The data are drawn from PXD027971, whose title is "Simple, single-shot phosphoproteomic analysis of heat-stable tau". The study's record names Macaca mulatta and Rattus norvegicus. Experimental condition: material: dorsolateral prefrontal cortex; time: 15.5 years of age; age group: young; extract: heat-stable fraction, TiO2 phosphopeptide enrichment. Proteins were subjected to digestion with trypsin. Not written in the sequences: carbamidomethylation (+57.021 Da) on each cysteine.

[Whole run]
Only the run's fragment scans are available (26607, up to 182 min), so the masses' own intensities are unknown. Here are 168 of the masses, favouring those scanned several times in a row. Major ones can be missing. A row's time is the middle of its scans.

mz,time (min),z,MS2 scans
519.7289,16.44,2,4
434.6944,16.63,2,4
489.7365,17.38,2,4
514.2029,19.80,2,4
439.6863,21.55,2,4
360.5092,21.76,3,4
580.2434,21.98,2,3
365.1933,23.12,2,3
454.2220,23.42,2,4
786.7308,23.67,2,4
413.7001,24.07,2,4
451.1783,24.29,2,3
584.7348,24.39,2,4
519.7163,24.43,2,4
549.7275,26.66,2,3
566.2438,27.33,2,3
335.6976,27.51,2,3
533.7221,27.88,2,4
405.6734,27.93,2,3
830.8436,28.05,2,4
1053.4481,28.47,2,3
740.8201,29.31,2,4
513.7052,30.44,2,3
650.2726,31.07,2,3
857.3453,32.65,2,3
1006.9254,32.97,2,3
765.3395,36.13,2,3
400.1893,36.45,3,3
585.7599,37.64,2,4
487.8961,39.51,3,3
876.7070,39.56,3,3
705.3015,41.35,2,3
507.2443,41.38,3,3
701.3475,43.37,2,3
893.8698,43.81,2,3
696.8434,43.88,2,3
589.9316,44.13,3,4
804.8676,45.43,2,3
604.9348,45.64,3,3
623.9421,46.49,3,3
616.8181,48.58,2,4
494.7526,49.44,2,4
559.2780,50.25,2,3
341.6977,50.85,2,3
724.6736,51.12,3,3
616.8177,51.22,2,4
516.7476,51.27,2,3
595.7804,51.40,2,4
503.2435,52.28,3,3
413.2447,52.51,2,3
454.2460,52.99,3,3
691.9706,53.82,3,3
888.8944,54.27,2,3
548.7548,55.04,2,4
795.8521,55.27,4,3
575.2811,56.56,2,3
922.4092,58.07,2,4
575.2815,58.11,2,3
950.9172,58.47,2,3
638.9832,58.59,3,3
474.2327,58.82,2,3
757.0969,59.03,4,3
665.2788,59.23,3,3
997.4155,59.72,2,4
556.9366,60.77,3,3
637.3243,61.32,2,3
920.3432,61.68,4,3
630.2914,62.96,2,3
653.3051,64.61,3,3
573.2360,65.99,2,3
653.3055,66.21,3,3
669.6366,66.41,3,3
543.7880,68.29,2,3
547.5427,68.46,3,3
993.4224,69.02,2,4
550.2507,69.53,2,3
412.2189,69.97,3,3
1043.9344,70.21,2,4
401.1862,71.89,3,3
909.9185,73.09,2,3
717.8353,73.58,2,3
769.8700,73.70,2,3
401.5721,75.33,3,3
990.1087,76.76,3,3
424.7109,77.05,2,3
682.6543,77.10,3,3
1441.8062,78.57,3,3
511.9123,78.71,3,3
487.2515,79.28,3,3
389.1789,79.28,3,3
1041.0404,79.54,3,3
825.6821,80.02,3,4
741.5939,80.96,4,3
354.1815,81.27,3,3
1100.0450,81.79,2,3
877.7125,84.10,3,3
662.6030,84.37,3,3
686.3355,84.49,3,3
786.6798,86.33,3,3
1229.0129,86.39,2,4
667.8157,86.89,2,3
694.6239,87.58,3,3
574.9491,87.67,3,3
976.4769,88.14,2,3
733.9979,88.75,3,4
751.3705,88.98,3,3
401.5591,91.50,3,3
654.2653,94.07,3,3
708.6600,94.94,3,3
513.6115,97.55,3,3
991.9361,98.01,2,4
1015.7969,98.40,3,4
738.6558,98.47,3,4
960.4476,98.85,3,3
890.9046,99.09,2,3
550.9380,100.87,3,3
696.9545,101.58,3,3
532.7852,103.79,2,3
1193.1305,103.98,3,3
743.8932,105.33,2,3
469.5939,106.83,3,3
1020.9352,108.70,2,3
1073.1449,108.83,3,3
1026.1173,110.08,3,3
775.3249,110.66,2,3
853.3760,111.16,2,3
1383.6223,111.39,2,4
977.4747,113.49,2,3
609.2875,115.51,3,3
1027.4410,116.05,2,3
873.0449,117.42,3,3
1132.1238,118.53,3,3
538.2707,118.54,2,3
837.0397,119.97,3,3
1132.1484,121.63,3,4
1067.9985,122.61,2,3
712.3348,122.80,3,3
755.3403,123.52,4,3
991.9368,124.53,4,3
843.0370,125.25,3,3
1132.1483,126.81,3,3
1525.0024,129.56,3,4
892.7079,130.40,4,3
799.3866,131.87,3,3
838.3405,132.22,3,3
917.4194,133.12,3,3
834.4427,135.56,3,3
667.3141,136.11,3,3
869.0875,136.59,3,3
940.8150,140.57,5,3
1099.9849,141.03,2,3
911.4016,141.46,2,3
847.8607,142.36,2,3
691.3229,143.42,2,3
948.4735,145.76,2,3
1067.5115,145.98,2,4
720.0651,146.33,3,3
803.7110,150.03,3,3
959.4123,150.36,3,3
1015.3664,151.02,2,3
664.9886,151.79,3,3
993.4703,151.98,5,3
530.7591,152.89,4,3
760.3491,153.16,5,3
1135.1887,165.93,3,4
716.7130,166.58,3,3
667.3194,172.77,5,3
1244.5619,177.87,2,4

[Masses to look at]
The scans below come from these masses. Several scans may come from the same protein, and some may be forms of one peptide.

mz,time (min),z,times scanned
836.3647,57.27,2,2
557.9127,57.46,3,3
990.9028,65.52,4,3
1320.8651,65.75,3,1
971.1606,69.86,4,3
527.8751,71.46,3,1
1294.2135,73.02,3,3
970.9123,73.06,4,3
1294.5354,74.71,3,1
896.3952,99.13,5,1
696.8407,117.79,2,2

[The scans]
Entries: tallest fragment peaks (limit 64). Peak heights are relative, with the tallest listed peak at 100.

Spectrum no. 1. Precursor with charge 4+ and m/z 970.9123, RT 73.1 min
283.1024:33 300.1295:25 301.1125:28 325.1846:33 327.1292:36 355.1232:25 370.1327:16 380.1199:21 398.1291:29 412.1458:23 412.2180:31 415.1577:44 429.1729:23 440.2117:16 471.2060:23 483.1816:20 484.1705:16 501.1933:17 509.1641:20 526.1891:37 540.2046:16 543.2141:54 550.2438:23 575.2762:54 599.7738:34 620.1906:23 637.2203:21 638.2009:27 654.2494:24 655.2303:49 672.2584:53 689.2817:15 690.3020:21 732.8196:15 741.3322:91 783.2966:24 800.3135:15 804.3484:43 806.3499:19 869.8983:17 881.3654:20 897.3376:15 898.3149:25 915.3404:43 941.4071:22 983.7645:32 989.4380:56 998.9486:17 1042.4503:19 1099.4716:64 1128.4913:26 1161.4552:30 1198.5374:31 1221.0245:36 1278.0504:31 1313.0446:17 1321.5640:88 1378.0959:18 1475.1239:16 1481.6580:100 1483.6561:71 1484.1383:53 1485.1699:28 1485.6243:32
Annotation: 575.2762 y5, 690.3020 y6, 804.3484 y7, 941.4071 y8, 471.2060 y8++, 1042.4503 y9, 1099.4716 y10, 550.2438 y10++, 1198.5374 y11, 599.7738 y11++, 1481.6580 y14, 741.3322 y14++, 869.8983 y16++, 998.9486 y18++, 1221.0245 y22++, 1278.0504 y23++, 1321.5640 y24++, 881.3654 y24+++, 1378.0959 y25++, 1483.6561 y27++, 989.4380 y27+++, 301.1125 b3, 415.1577 b4, 543.2141 b5, 672.2584 b6, 800.3135 b7, 915.3404 b8, 732.8196 y14-NH3++, 1313.0446 y24-NH3++, 1475.1239 y27-NH3++, 283.1024 b3-H2O, 398.1291 b4-NH3, 526.1891 b5-NH3, 654.2494 b6-H2O, 655.2303 b6-NH3, 783.2966 b7-NH3, 897.3376 b8-H2O, 898.3149 b8-NH3, 300.1295 internal-QGN, 325.1846 internal-PNI, 327.1292 internal-DPN, 412.2180 internal-PNIS, 429.1729 internal-GNQE, 440.2117 internal-DPNI, 501.1933 internal-QEQD
Top hit: DQGNQEQDPNISNGEEEEEKEPGEVGTHNDNQEGK [99%]

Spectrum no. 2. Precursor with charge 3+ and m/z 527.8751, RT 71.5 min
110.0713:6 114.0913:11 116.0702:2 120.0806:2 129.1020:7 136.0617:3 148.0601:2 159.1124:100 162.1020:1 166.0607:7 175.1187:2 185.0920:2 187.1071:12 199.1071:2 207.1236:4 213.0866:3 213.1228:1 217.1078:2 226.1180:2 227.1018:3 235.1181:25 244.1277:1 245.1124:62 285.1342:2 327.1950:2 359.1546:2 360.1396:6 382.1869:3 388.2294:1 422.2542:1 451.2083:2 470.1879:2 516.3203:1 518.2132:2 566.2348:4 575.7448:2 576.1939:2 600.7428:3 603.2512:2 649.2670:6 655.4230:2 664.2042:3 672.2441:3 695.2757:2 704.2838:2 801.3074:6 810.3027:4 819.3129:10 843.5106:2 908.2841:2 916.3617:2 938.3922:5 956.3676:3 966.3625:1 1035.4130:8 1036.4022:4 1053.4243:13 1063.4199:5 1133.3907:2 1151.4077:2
Annotation: 148.0601 y1, 245.1124 y2, 360.1396 y3, 187.1071 b2, 227.1018 y2-H2O, 1063.4199 y9-H3PO4, 600.7428 y10-H3PO4++, 649.2670 y11-H3PO4++, 159.1124 a2, 185.0920 internal-DP-CO, 207.1236 internal-PH-CO, 213.0866 internal-DP, 235.1181 internal-PH, 244.1277 internal-DK, 285.1342 internal-HF, 359.1546 internal-DKD, 382.1869 internal-PHF, 110.0713 H immonium, 120.0806 F immonium
Top hit: SVPHFS(+79.97)DEDKDPE [99%]

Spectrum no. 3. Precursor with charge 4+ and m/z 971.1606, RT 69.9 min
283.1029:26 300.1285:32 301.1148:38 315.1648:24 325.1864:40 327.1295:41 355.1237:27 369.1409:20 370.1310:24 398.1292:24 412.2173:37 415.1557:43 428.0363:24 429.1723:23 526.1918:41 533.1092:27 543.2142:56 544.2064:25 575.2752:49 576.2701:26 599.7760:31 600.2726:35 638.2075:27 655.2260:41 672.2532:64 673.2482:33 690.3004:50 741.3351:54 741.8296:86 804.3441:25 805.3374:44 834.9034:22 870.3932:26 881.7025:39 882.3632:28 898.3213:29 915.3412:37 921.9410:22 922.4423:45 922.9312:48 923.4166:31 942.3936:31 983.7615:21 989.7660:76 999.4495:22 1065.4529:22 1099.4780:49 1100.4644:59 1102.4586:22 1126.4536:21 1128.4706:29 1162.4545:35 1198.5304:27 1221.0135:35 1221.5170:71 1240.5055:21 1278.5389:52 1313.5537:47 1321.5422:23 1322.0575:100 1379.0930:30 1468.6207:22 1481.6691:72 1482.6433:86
Against scan 1, this peptide measures about 0.99 Da heavier. Recurring here: that scan's b3, b4, b5, b6, b8, y5 and y6. Shifted by that mass, divided by the ion's charge: scan 1's y7 to 805.3374, y8 to 942.3936, y10 to 1100.4644, y11++ to 600.2726, y14 to 1482.6433.
Annotation: 575.2752 y5, 690.3004 y6, 805.3374 y7, 942.3936 y8, 1100.4644 y10, 600.2726 y11++, 1482.6433 y14, 741.8296 y14++, 870.3932 y16++, 999.4495 y18++, 1128.4706 y20++, 1221.5170 y22++, 1278.5389 y23++, 1322.0575 y24++, 881.7025 y24+++, 989.7660 y27+++, 301.1148 b3, 415.1557 b4, 543.2142 b5, 672.2532 b6, 915.3412 b8, 1126.4536 b10, 315.1648 y3-H2O, 1313.5537 y24-NH3++, 283.1029 b3-H2O, 398.1292 b4-NH3, 526.1918 b5-NH3, 655.2260 b6-NH3, 898.3213 b8-NH3, 1240.5055 b22-NH3++, 300.1285 internal-QGN, 325.1864 internal-PNI, 327.1295 internal-DPN, 412.2173 internal-PNIS, 429.1723 internal-GNQE
Top hit: DQGNQEQDPNISNGEEEEEKEPGEVGTHN(+0.98)DNQEGK [75%]; DQGNQEQDPNISNGEEEEEKEPGEVGTHNDNQ(+0.98)EGK [10%]; DQGNQEQDPNISNGEEEEEKEPGEVGTHNDN(+0.98)QEGK [10%]
Positional isomers that this scan does not fully resolve.

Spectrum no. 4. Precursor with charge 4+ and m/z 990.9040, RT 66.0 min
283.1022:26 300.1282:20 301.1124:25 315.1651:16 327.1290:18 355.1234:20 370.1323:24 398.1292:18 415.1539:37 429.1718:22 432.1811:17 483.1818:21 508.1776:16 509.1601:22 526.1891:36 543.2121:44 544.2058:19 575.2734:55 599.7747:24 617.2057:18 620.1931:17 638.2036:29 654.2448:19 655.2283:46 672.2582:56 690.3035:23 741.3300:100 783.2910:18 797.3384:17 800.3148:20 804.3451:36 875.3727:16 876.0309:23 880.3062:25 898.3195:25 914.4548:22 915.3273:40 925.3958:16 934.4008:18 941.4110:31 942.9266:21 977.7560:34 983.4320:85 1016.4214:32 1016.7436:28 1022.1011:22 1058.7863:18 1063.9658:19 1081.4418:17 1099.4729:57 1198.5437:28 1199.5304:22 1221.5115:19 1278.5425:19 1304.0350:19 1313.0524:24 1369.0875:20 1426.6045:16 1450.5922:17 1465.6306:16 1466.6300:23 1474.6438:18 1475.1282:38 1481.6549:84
Against scan 1, this peptide measures about 79.97 Da heavier. The peaks in common include scan 1's y6, y7, y8, y10, y11, y11++, y14 and y14++.
Annotation: 575.2734 y5, 690.3035 y6, 804.3451 y7, 941.4110 y8, 1099.4729 y10, 1198.5437 y11, 599.7747 y11++, 1481.6549 y14, 741.3300 y14++, 301.1124 b3, 415.1539 b4, 543.2121 b5, 672.2582 b6, 800.3148 b7, 915.3273 b8, 315.1651 y3-H2O, 797.3384 y15-NH3++, 1369.0875 y25-H3PO4++, 1474.6438 y27-H3PO4++, 283.1022 b3-H2O, 398.1292 b4-NH3, 526.1891 b5-NH3, 654.2448 b6-H2O, 655.2283 b6-NH3, 783.2910 b7-NH3, 898.3195 b8-NH3, 1221.5115 b11-H2O, 300.1282 internal-QGN, 327.1290 internal-DPN, 429.1718 internal-GNQE
Top hit: DQGNQEQDPNIS(+79.97)NGEEEEEKEPGEVGTHNDNQEGK [90%]

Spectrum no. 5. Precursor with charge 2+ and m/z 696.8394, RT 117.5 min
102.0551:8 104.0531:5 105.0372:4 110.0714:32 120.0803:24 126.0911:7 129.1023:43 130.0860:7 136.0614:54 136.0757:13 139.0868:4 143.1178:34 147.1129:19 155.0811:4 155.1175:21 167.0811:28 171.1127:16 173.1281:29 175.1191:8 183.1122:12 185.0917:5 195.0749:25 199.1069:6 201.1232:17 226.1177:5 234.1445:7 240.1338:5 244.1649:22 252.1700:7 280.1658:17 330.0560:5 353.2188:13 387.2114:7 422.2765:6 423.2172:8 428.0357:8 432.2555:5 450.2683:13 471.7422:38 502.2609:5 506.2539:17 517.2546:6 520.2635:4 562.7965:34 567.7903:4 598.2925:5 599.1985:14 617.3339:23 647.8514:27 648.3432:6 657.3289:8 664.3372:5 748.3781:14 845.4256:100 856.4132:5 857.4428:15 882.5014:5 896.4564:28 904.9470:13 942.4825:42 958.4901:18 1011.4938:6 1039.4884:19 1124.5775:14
Annotation: 175.1191 y1, 432.2555 y4, 617.3339 y6, 748.3781 y7, 845.4256 y8, 423.2172 y8++, 942.4825 y9, 471.7422 y9++, 171.1127 b2, 1011.4938 y10-H3PO4, 506.2539 y10-H3PO4++, 1124.5775 y11-H3PO4, 562.7965 y11-H3PO4++, 353.2188 b4-H3PO4, 450.2683 b5-H3PO4, 143.1178 a2, 647.8514 precursor-H3PO4++, 104.0531 M immonium
Top hit: GLLS(+79.97)PPMGQSGLR [99%]

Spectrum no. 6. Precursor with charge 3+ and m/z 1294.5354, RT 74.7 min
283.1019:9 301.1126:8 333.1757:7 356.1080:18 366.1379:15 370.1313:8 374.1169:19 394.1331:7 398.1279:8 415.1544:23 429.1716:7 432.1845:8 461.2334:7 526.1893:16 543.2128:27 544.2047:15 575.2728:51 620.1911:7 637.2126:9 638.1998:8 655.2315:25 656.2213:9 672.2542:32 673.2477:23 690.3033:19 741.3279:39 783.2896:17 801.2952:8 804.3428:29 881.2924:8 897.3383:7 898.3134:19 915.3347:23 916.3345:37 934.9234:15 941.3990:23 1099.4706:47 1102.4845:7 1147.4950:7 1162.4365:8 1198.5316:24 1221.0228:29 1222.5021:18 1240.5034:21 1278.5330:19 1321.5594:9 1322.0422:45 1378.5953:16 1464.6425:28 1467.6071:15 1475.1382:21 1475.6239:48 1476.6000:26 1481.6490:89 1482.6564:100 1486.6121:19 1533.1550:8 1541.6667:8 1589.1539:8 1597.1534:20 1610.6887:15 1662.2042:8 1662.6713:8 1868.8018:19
Relative to scan 1, the neutral mass is about 0.96 Da heavier. Recurring here: that scan's y6, y7, y8, y10, y11, y14, y14++ and y22++. Shifted by that mass, divided by the ion's charge: that scan's y23++ to 1278.5330, y24++ to 1322.0422, y25++ to 1378.5953.
Annotation: 333.1757 y3, 461.2334 y4, 575.2728 y5, 690.3033 y6, 804.3428 y7, 941.3990 y8, 1099.4706 y10, 1198.5316 y11, 1481.6490 y14, 741.3279 y14++, 1610.6887 y15, 1221.0228 y22++, 1278.5330 y23++, 1322.0422 y24++, 1378.5953 y25++, 1541.6667 y28++, 301.1126 b3, 415.1544 b4, 543.2128 b5, 672.2542 b6, 915.3347 b8, 1464.6425 y14-NH3, 1475.1382 y27-H2O++, 1475.6239 y27-NH3++, 1533.1550 y28-NH3++, 1597.1534 y29-NH3++, 283.1019 b3-H2O, 398.1279 b4-NH3, 526.1893 b5-NH3, 655.2315 b6-NH3, 783.2896 b7-NH3, 897.3383 b8-H2O, 898.3134 b8-NH3, 1222.5021 b11-NH3, 1240.5034 b22-H2O++, 429.1716 internal-GNQE, 1482.6564 y14 13C
Top hit: DQGNQEQDPNISN(+0.98)GEEEEEKEPGEVGTHNDNQEGK [85%]; DQGNQEQ(+0.98)DPNISNGEEEEEKEPGEVGTHNDNQEGK [5%]
Positional isomers that this scan does not fully resolve.

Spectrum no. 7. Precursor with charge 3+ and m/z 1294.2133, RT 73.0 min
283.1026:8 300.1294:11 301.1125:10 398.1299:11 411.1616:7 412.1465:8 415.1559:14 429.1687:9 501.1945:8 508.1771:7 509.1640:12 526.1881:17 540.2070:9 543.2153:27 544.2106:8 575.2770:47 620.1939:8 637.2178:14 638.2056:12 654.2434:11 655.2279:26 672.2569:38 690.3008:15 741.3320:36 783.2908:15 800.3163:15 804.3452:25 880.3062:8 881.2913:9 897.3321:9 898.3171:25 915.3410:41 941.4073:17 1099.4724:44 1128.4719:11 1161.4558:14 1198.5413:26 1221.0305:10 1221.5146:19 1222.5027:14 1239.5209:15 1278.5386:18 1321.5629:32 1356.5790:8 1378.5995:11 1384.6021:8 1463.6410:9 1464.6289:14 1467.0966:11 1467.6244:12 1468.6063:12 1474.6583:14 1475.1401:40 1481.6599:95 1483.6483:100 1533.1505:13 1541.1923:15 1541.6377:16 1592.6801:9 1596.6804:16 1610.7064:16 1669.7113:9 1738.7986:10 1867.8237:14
The same neutral mass as scan 1, in a different charge state and at about the same time. The peaks in common include scan 1's y7, y8, y10, y11, y14, y14++, y24++ and y27++.
Annotation: 575.2770 y5, 690.3008 y6, 804.3452 y7, 941.4073 y8, 1099.4724 y10, 1198.5413 y11, 1384.6021 y13, 1481.6599 y14, 741.3320 y14++, 1610.7064 y15, 1738.7986 y16, 1867.8237 y17, 1321.5629 y24++, 1483.6483 y27++, 1669.7113 y30++, 301.1125 b3, 415.1559 b4, 543.2153 b5, 672.2569 b6, 800.3163 b7, 915.3410 b8, 1239.5209 b11, 1463.6410 y14-H2O, 1464.6289 y14-NH3, 1592.6801 y15-H2O, 1475.1401 y27-NH3++, 1596.6804 y29-NH3++, 283.1026 b3-H2O, 398.1299 b4-NH3, 526.1881 b5-NH3, 654.2434 b6-H2O, 655.2279 b6-NH3, 783.2908 b7-NH3, 897.3321 b8-H2O, 898.3171 b8-NH3, 1221.5146 b11-H2O, 1222.5027 b11-NH3, 300.1294 internal-QGN, 429.1687 internal-GNQE, 501.1945 internal-QEQD
Top hit: DQGNQEQDPNISNGEEEEEKEPGEVGTHNDNQEGK [99%]

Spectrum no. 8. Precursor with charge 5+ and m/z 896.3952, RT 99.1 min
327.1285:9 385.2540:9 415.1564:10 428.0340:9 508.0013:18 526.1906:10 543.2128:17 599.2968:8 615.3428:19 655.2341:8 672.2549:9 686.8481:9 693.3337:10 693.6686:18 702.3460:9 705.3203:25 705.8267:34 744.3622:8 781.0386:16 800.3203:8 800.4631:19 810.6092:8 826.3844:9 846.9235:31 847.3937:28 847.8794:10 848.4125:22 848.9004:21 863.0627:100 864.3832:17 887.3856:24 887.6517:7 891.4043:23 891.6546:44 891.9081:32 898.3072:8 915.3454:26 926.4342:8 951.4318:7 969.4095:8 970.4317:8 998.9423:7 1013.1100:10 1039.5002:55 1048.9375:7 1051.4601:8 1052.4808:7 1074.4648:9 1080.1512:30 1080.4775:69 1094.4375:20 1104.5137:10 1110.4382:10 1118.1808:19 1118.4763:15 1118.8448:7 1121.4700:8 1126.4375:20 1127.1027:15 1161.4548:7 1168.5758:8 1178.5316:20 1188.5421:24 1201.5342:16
Annotation: 385.2540 y3, 615.3428 y5, 800.4631 y7, 848.4125 y15++, 1039.5002 y19++, 693.3337 y19+++, 1013.1100 y27+++, 1051.4601 y28+++, 1080.4775 y29+++, 1118.1808 y30+++, 1188.5421 y32+++, 415.1564 b4, 543.2128 b5, 672.2549 b6, 800.3203 b7, 915.3454 b8, 1126.4375 b10, 526.1906 b5-NH3, 655.2341 b6-NH3, 898.3072 b8-NH3, 327.1285 internal-DPN, 693.6686 y19+++ 13C
Top hit: DQGNQEQDPNISN(+0.98)GEEEEEKEPGEVGTHNDNQEGKTELPR [40%]; DQGNQEQDPNISNGEEEEEKEPGEVGTHNDNQEGKTELPR at M+1 [35%]; none of these [25%]

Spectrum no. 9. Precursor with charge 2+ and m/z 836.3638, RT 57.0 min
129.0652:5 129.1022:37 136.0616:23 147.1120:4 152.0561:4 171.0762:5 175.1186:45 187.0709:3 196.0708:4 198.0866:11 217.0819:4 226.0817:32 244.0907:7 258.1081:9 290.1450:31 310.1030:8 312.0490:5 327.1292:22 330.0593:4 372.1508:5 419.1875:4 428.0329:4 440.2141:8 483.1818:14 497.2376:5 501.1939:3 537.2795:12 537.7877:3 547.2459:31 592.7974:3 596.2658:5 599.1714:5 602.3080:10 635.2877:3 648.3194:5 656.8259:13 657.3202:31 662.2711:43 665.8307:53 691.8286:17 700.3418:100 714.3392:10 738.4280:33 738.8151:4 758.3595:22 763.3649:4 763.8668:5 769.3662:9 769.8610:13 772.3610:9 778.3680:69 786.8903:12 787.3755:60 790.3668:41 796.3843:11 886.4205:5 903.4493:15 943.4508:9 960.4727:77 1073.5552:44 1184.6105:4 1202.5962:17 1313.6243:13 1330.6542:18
Annotation: 175.1186 y1, 290.1450 y2, 419.1875 y3, 547.2459 y4, 662.2711 y5, 790.3668 y6, 903.4493 y7, 960.4727 y8, 1073.5552 y9, 537.2795 y9++, 1202.5962 y10, 1330.6542 y11, 665.8307 y11++, 599.1714 b5, 772.3610 y6-H2O, 886.4205 y7-NH3, 943.4508 y8-NH3, 592.7974 y10-H2O++, 1313.6243 y11-NH3, 656.8259 y11-H2O++, 657.3202 y11-NH3++, 700.3418 y12-H3PO4++, 244.0907 b3-H3PO4, 372.1508 b4-H3PO4, 501.1939 b5-H3PO4, 787.3755 precursor-H3PO4++, 258.1081 internal-QE
Top hit: SSS(+79.97)QELGLKDQEDR [95%]

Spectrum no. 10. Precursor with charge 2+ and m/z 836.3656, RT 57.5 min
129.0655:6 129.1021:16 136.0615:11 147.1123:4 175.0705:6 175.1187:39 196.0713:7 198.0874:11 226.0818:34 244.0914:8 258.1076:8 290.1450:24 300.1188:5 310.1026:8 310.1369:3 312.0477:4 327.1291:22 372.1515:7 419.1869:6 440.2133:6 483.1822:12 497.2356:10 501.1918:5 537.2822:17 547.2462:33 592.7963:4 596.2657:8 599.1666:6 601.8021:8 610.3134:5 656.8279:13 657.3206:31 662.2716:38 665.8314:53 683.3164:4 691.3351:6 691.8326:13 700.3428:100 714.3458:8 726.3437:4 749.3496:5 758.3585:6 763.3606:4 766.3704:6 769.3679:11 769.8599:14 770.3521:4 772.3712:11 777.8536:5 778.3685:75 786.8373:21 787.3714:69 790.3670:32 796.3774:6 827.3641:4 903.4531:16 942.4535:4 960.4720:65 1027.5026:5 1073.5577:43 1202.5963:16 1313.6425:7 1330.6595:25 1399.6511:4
The same precursor as scan 9. The peaks in common include scan 9's y6, y7, y8, y9, y9++, y10, y11 and y11++.
Annotation: 175.1187 y1, 290.1450 y2, 419.1869 y3, 547.2462 y4, 662.2716 y5, 790.3670 y6, 903.4531 y7, 960.4720 y8, 1073.5577 y9, 537.2822 y9++, 1202.5963 y10, 601.8021 y10++, 1330.6595 y11, 665.8314 y11++, 175.0705 b2, 599.1666 b5, 942.4535 y8-H2O, 592.7963 y10-H2O++, 656.8279 y11-H2O++, 657.3206 y11-NH3++, 700.3428 y12-H3PO4++, 244.0914 b3-H3PO4, 372.1515 b4-H3PO4, 501.1918 b5-H3PO4, 1027.5026 b10-H3PO4, 787.3714 precursor-H3PO4++, 827.3641 precursor-H2O++, 258.1076 internal-QE
Top hit: SSS(+79.97)QELGLKDQEDR [99%]

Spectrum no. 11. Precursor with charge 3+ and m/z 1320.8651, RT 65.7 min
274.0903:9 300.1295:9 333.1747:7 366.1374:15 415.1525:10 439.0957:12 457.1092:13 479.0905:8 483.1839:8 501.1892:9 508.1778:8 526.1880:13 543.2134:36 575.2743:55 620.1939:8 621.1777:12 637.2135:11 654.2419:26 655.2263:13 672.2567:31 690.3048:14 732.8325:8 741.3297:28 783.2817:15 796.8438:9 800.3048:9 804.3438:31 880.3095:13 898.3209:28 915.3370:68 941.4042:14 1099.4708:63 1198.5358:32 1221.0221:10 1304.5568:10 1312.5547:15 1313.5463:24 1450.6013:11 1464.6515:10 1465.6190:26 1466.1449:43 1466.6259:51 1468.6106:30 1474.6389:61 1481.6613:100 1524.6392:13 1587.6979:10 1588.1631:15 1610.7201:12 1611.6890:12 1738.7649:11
Same neutral mass as scan 4, in a different charge state and at about the same time. Shared peaks include scan 4's y5, y6, y7, y8, y10, y11, y14 and y14++.
Annotation: 333.1747 y3, 575.2743 y5, 690.3048 y6, 804.3438 y7, 941.4042 y8, 1099.4708 y10, 1198.5358 y11, 1481.6613 y14, 741.3297 y14++, 1738.7649 y16, 1221.0221 y22++, 415.1525 b4, 543.2134 b5, 672.2567 b6, 800.3048 b7, 915.3370 b8, 796.8438 y15-H2O++, 1312.5547 y24-H3PO4++, 1474.6389 y27-H3PO4++, 526.1880 b5-NH3, 654.2419 b6-H2O, 655.2263 b6-NH3, 783.2817 b7-NH3, 898.3209 b8-NH3, 300.1295 internal-QGN, 501.1892 internal-QEQD
Top hit: DQGNQEQDPNIS(+79.97)NGEEEEEKEPGEVGTHNDNQEGK [99%]

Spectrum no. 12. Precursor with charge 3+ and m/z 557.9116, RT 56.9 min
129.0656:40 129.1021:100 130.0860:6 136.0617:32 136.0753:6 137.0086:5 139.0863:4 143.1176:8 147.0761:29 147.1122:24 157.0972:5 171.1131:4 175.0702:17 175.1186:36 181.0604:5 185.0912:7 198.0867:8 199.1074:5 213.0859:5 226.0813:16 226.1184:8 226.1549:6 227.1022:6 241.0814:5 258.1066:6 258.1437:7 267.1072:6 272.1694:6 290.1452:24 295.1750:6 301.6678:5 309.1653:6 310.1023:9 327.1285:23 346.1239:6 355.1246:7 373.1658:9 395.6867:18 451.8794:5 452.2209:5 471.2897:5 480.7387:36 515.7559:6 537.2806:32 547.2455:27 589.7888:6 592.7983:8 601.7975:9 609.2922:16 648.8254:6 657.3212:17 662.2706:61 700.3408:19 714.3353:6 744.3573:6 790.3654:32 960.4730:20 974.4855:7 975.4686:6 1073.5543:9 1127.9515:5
The same neutral mass as scan 9, at another charge and at about the same time. The peaks in common include that scan's y1, y2, y4, y5, y6, y8, y9 and y9++.
Annotation: 175.1186 y1, 290.1452 y2, 547.2455 y4, 662.2706 y5, 790.3654 y6, 395.6867 y6++, 960.4730 y8, 480.7387 y8++, 1073.5543 y9, 537.2806 y9++, 601.7975 y10++, 175.0702 b2, 592.7983 y10-H2O++, 657.3212 y11-NH3++, 700.3408 y12-H3PO4++, 147.0761 a2, 143.1176 internal-LG-CO, 171.1131 internal-LG, 258.1066 internal-QE
Top hit: SSS(+79.97)QELGLKDQEDR [98%]

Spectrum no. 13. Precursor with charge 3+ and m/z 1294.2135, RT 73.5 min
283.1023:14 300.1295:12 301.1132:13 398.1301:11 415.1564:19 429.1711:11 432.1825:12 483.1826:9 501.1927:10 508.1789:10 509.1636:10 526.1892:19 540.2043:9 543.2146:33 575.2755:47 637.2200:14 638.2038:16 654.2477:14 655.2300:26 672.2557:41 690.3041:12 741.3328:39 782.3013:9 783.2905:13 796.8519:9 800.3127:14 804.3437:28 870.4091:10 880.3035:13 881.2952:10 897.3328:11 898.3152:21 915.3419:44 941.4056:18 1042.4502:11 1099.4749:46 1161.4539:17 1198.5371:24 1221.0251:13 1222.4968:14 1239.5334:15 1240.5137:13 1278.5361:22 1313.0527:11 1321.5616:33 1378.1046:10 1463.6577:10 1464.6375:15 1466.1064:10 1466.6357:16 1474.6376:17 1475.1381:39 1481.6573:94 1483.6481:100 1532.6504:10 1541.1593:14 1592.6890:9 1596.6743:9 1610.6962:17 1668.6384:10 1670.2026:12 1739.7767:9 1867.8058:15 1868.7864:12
Same precursor as scan 7. Recurring here: that scan's y8, y10, y11, y14, y14++, y15, y24++ and y27++.
Annotation: 575.2755 y5, 690.3041 y6, 804.3437 y7, 941.4056 y8, 1042.4502 y9, 1099.4749 y10, 1198.5371 y11, 1481.6573 y14, 741.3328 y14++, 1610.6962 y15, 1221.0251 y22++, 1321.5616 y24++, 1378.1046 y25++, 1483.6481 y27++, 1541.1593 y28++, 301.1132 b3, 415.1564 b4, 543.2146 b5, 672.2557 b6, 800.3127 b7, 915.3419 b8, 1239.5334 b11, 1463.6577 y14-H2O, 1464.6375 y14-NH3, 1592.6890 y15-H2O, 796.8519 y15-H2O++, 1313.0527 y24-NH3++, 1474.6376 y27-H2O++, 1475.1381 y27-NH3++, 1532.6504 y28-NH3++, 1596.6743 y29-NH3++, 283.1023 b3-H2O, 398.1301 b4-NH3, 526.1892 b5-NH3, 654.2477 b6-H2O, 655.2300 b6-NH3, 782.3013 b7-H2O, 783.2905 b7-NH3, 897.3328 b8-H2O, 898.3152 b8-NH3, 1222.4968 b11-NH3, 1240.5137 b22-NH3++, 300.1295 internal-QGN, 429.1711 internal-GNQE, 501.1927 internal-QEQD
Top hit: DQGNQEQDPNISNGEEEEEKEPGEVGTHNDNQEGK [99%]

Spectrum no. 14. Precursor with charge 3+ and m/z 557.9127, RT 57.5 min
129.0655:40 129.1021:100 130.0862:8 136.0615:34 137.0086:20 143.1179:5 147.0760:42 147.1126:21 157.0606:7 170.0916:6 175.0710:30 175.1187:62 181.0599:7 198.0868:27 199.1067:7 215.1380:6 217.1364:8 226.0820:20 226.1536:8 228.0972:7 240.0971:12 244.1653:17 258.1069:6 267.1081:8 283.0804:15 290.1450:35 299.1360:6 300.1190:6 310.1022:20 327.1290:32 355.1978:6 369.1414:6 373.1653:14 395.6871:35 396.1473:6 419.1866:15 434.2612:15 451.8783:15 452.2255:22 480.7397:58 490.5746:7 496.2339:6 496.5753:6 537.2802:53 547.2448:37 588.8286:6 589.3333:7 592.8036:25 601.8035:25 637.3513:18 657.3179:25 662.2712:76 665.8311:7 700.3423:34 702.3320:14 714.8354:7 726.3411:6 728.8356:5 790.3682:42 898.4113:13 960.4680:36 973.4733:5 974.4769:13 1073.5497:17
Same neutral mass as scan 10, at another charge and at about the same time. Recurring here: that scan's y4, y5, y6, y8, y9, y9++, y10++ and y11++.
Annotation: 175.1187 y1, 290.1450 y2, 419.1866 y3, 547.2448 y4, 662.2712 y5, 790.3682 y6, 395.6871 y6++, 452.2255 y7++, 960.4680 y8, 480.7397 y8++, 1073.5497 y9, 537.2802 y9++, 601.8035 y10++, 665.8311 y11++, 175.0710 b2, 657.3179 y11-NH3++, 700.3423 y12-H3PO4++, 157.0606 b2-H2O, 147.0760 a2, 240.0971 internal-QE-H2O, 258.1069 internal-QE
Top hit: SSS(+79.97)QELGLKDQEDR [95%]

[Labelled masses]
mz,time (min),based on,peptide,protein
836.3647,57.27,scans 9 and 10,SSS(+79.97)QELGLKDQEDR,SPARCL1
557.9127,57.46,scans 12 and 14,SSS(+79.97)QELGLKDQEDR,SPARCL1
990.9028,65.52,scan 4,DQGNQEQDPNIS(+79.97)NGEEEEEKEPGEVGTHNDNQEGK,SPARCL1
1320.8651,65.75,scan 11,DQGNQEQDPNIS(+79.97)NGEEEEEKEPGEVGTHNDNQEGK,SPARCL1
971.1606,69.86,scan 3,DQGNQEQDPNISNGEEEEEKEPGEVGTHN(+0.98)DNQEGK (site uncertain),SPARCL1
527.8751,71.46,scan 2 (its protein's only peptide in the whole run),SVPHFS(+79.97)DEDKDPE,SCG5 (rests on one peptide)
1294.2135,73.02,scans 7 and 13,DQGNQEQDPNISNGEEEEEKEPGEVGTHNDNQEGK,SPARCL1
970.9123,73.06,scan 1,DQGNQEQDPNISNGEEEEEKEPGEVGTHNDNQEGK,SPARCL1
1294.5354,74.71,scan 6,DQGNQEQDPNISN(+0.98)GEEEEEKEPGEVGTHNDNQEGK (site uncertain),SPARCL1
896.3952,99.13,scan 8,DQGNQEQDPNISN(+0.98)GEEEEEKEPGEVGTHNDNQEGKTELPR (only a guess),"SPARCL1, if the peptide is right"
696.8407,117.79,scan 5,GLLS(+79.97)PPMGQSGLR,BCL9L

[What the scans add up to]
- Scans 1, 3, 4, 6, 7, 9, 10, 11, 12, 13 and 14: 2 peptides of SPARC-like protein 1 (SPARCL1, F6R2E7). These scans cover residues 90-103 and 187-221 of its 673 residues. Scan 8 may belong here too.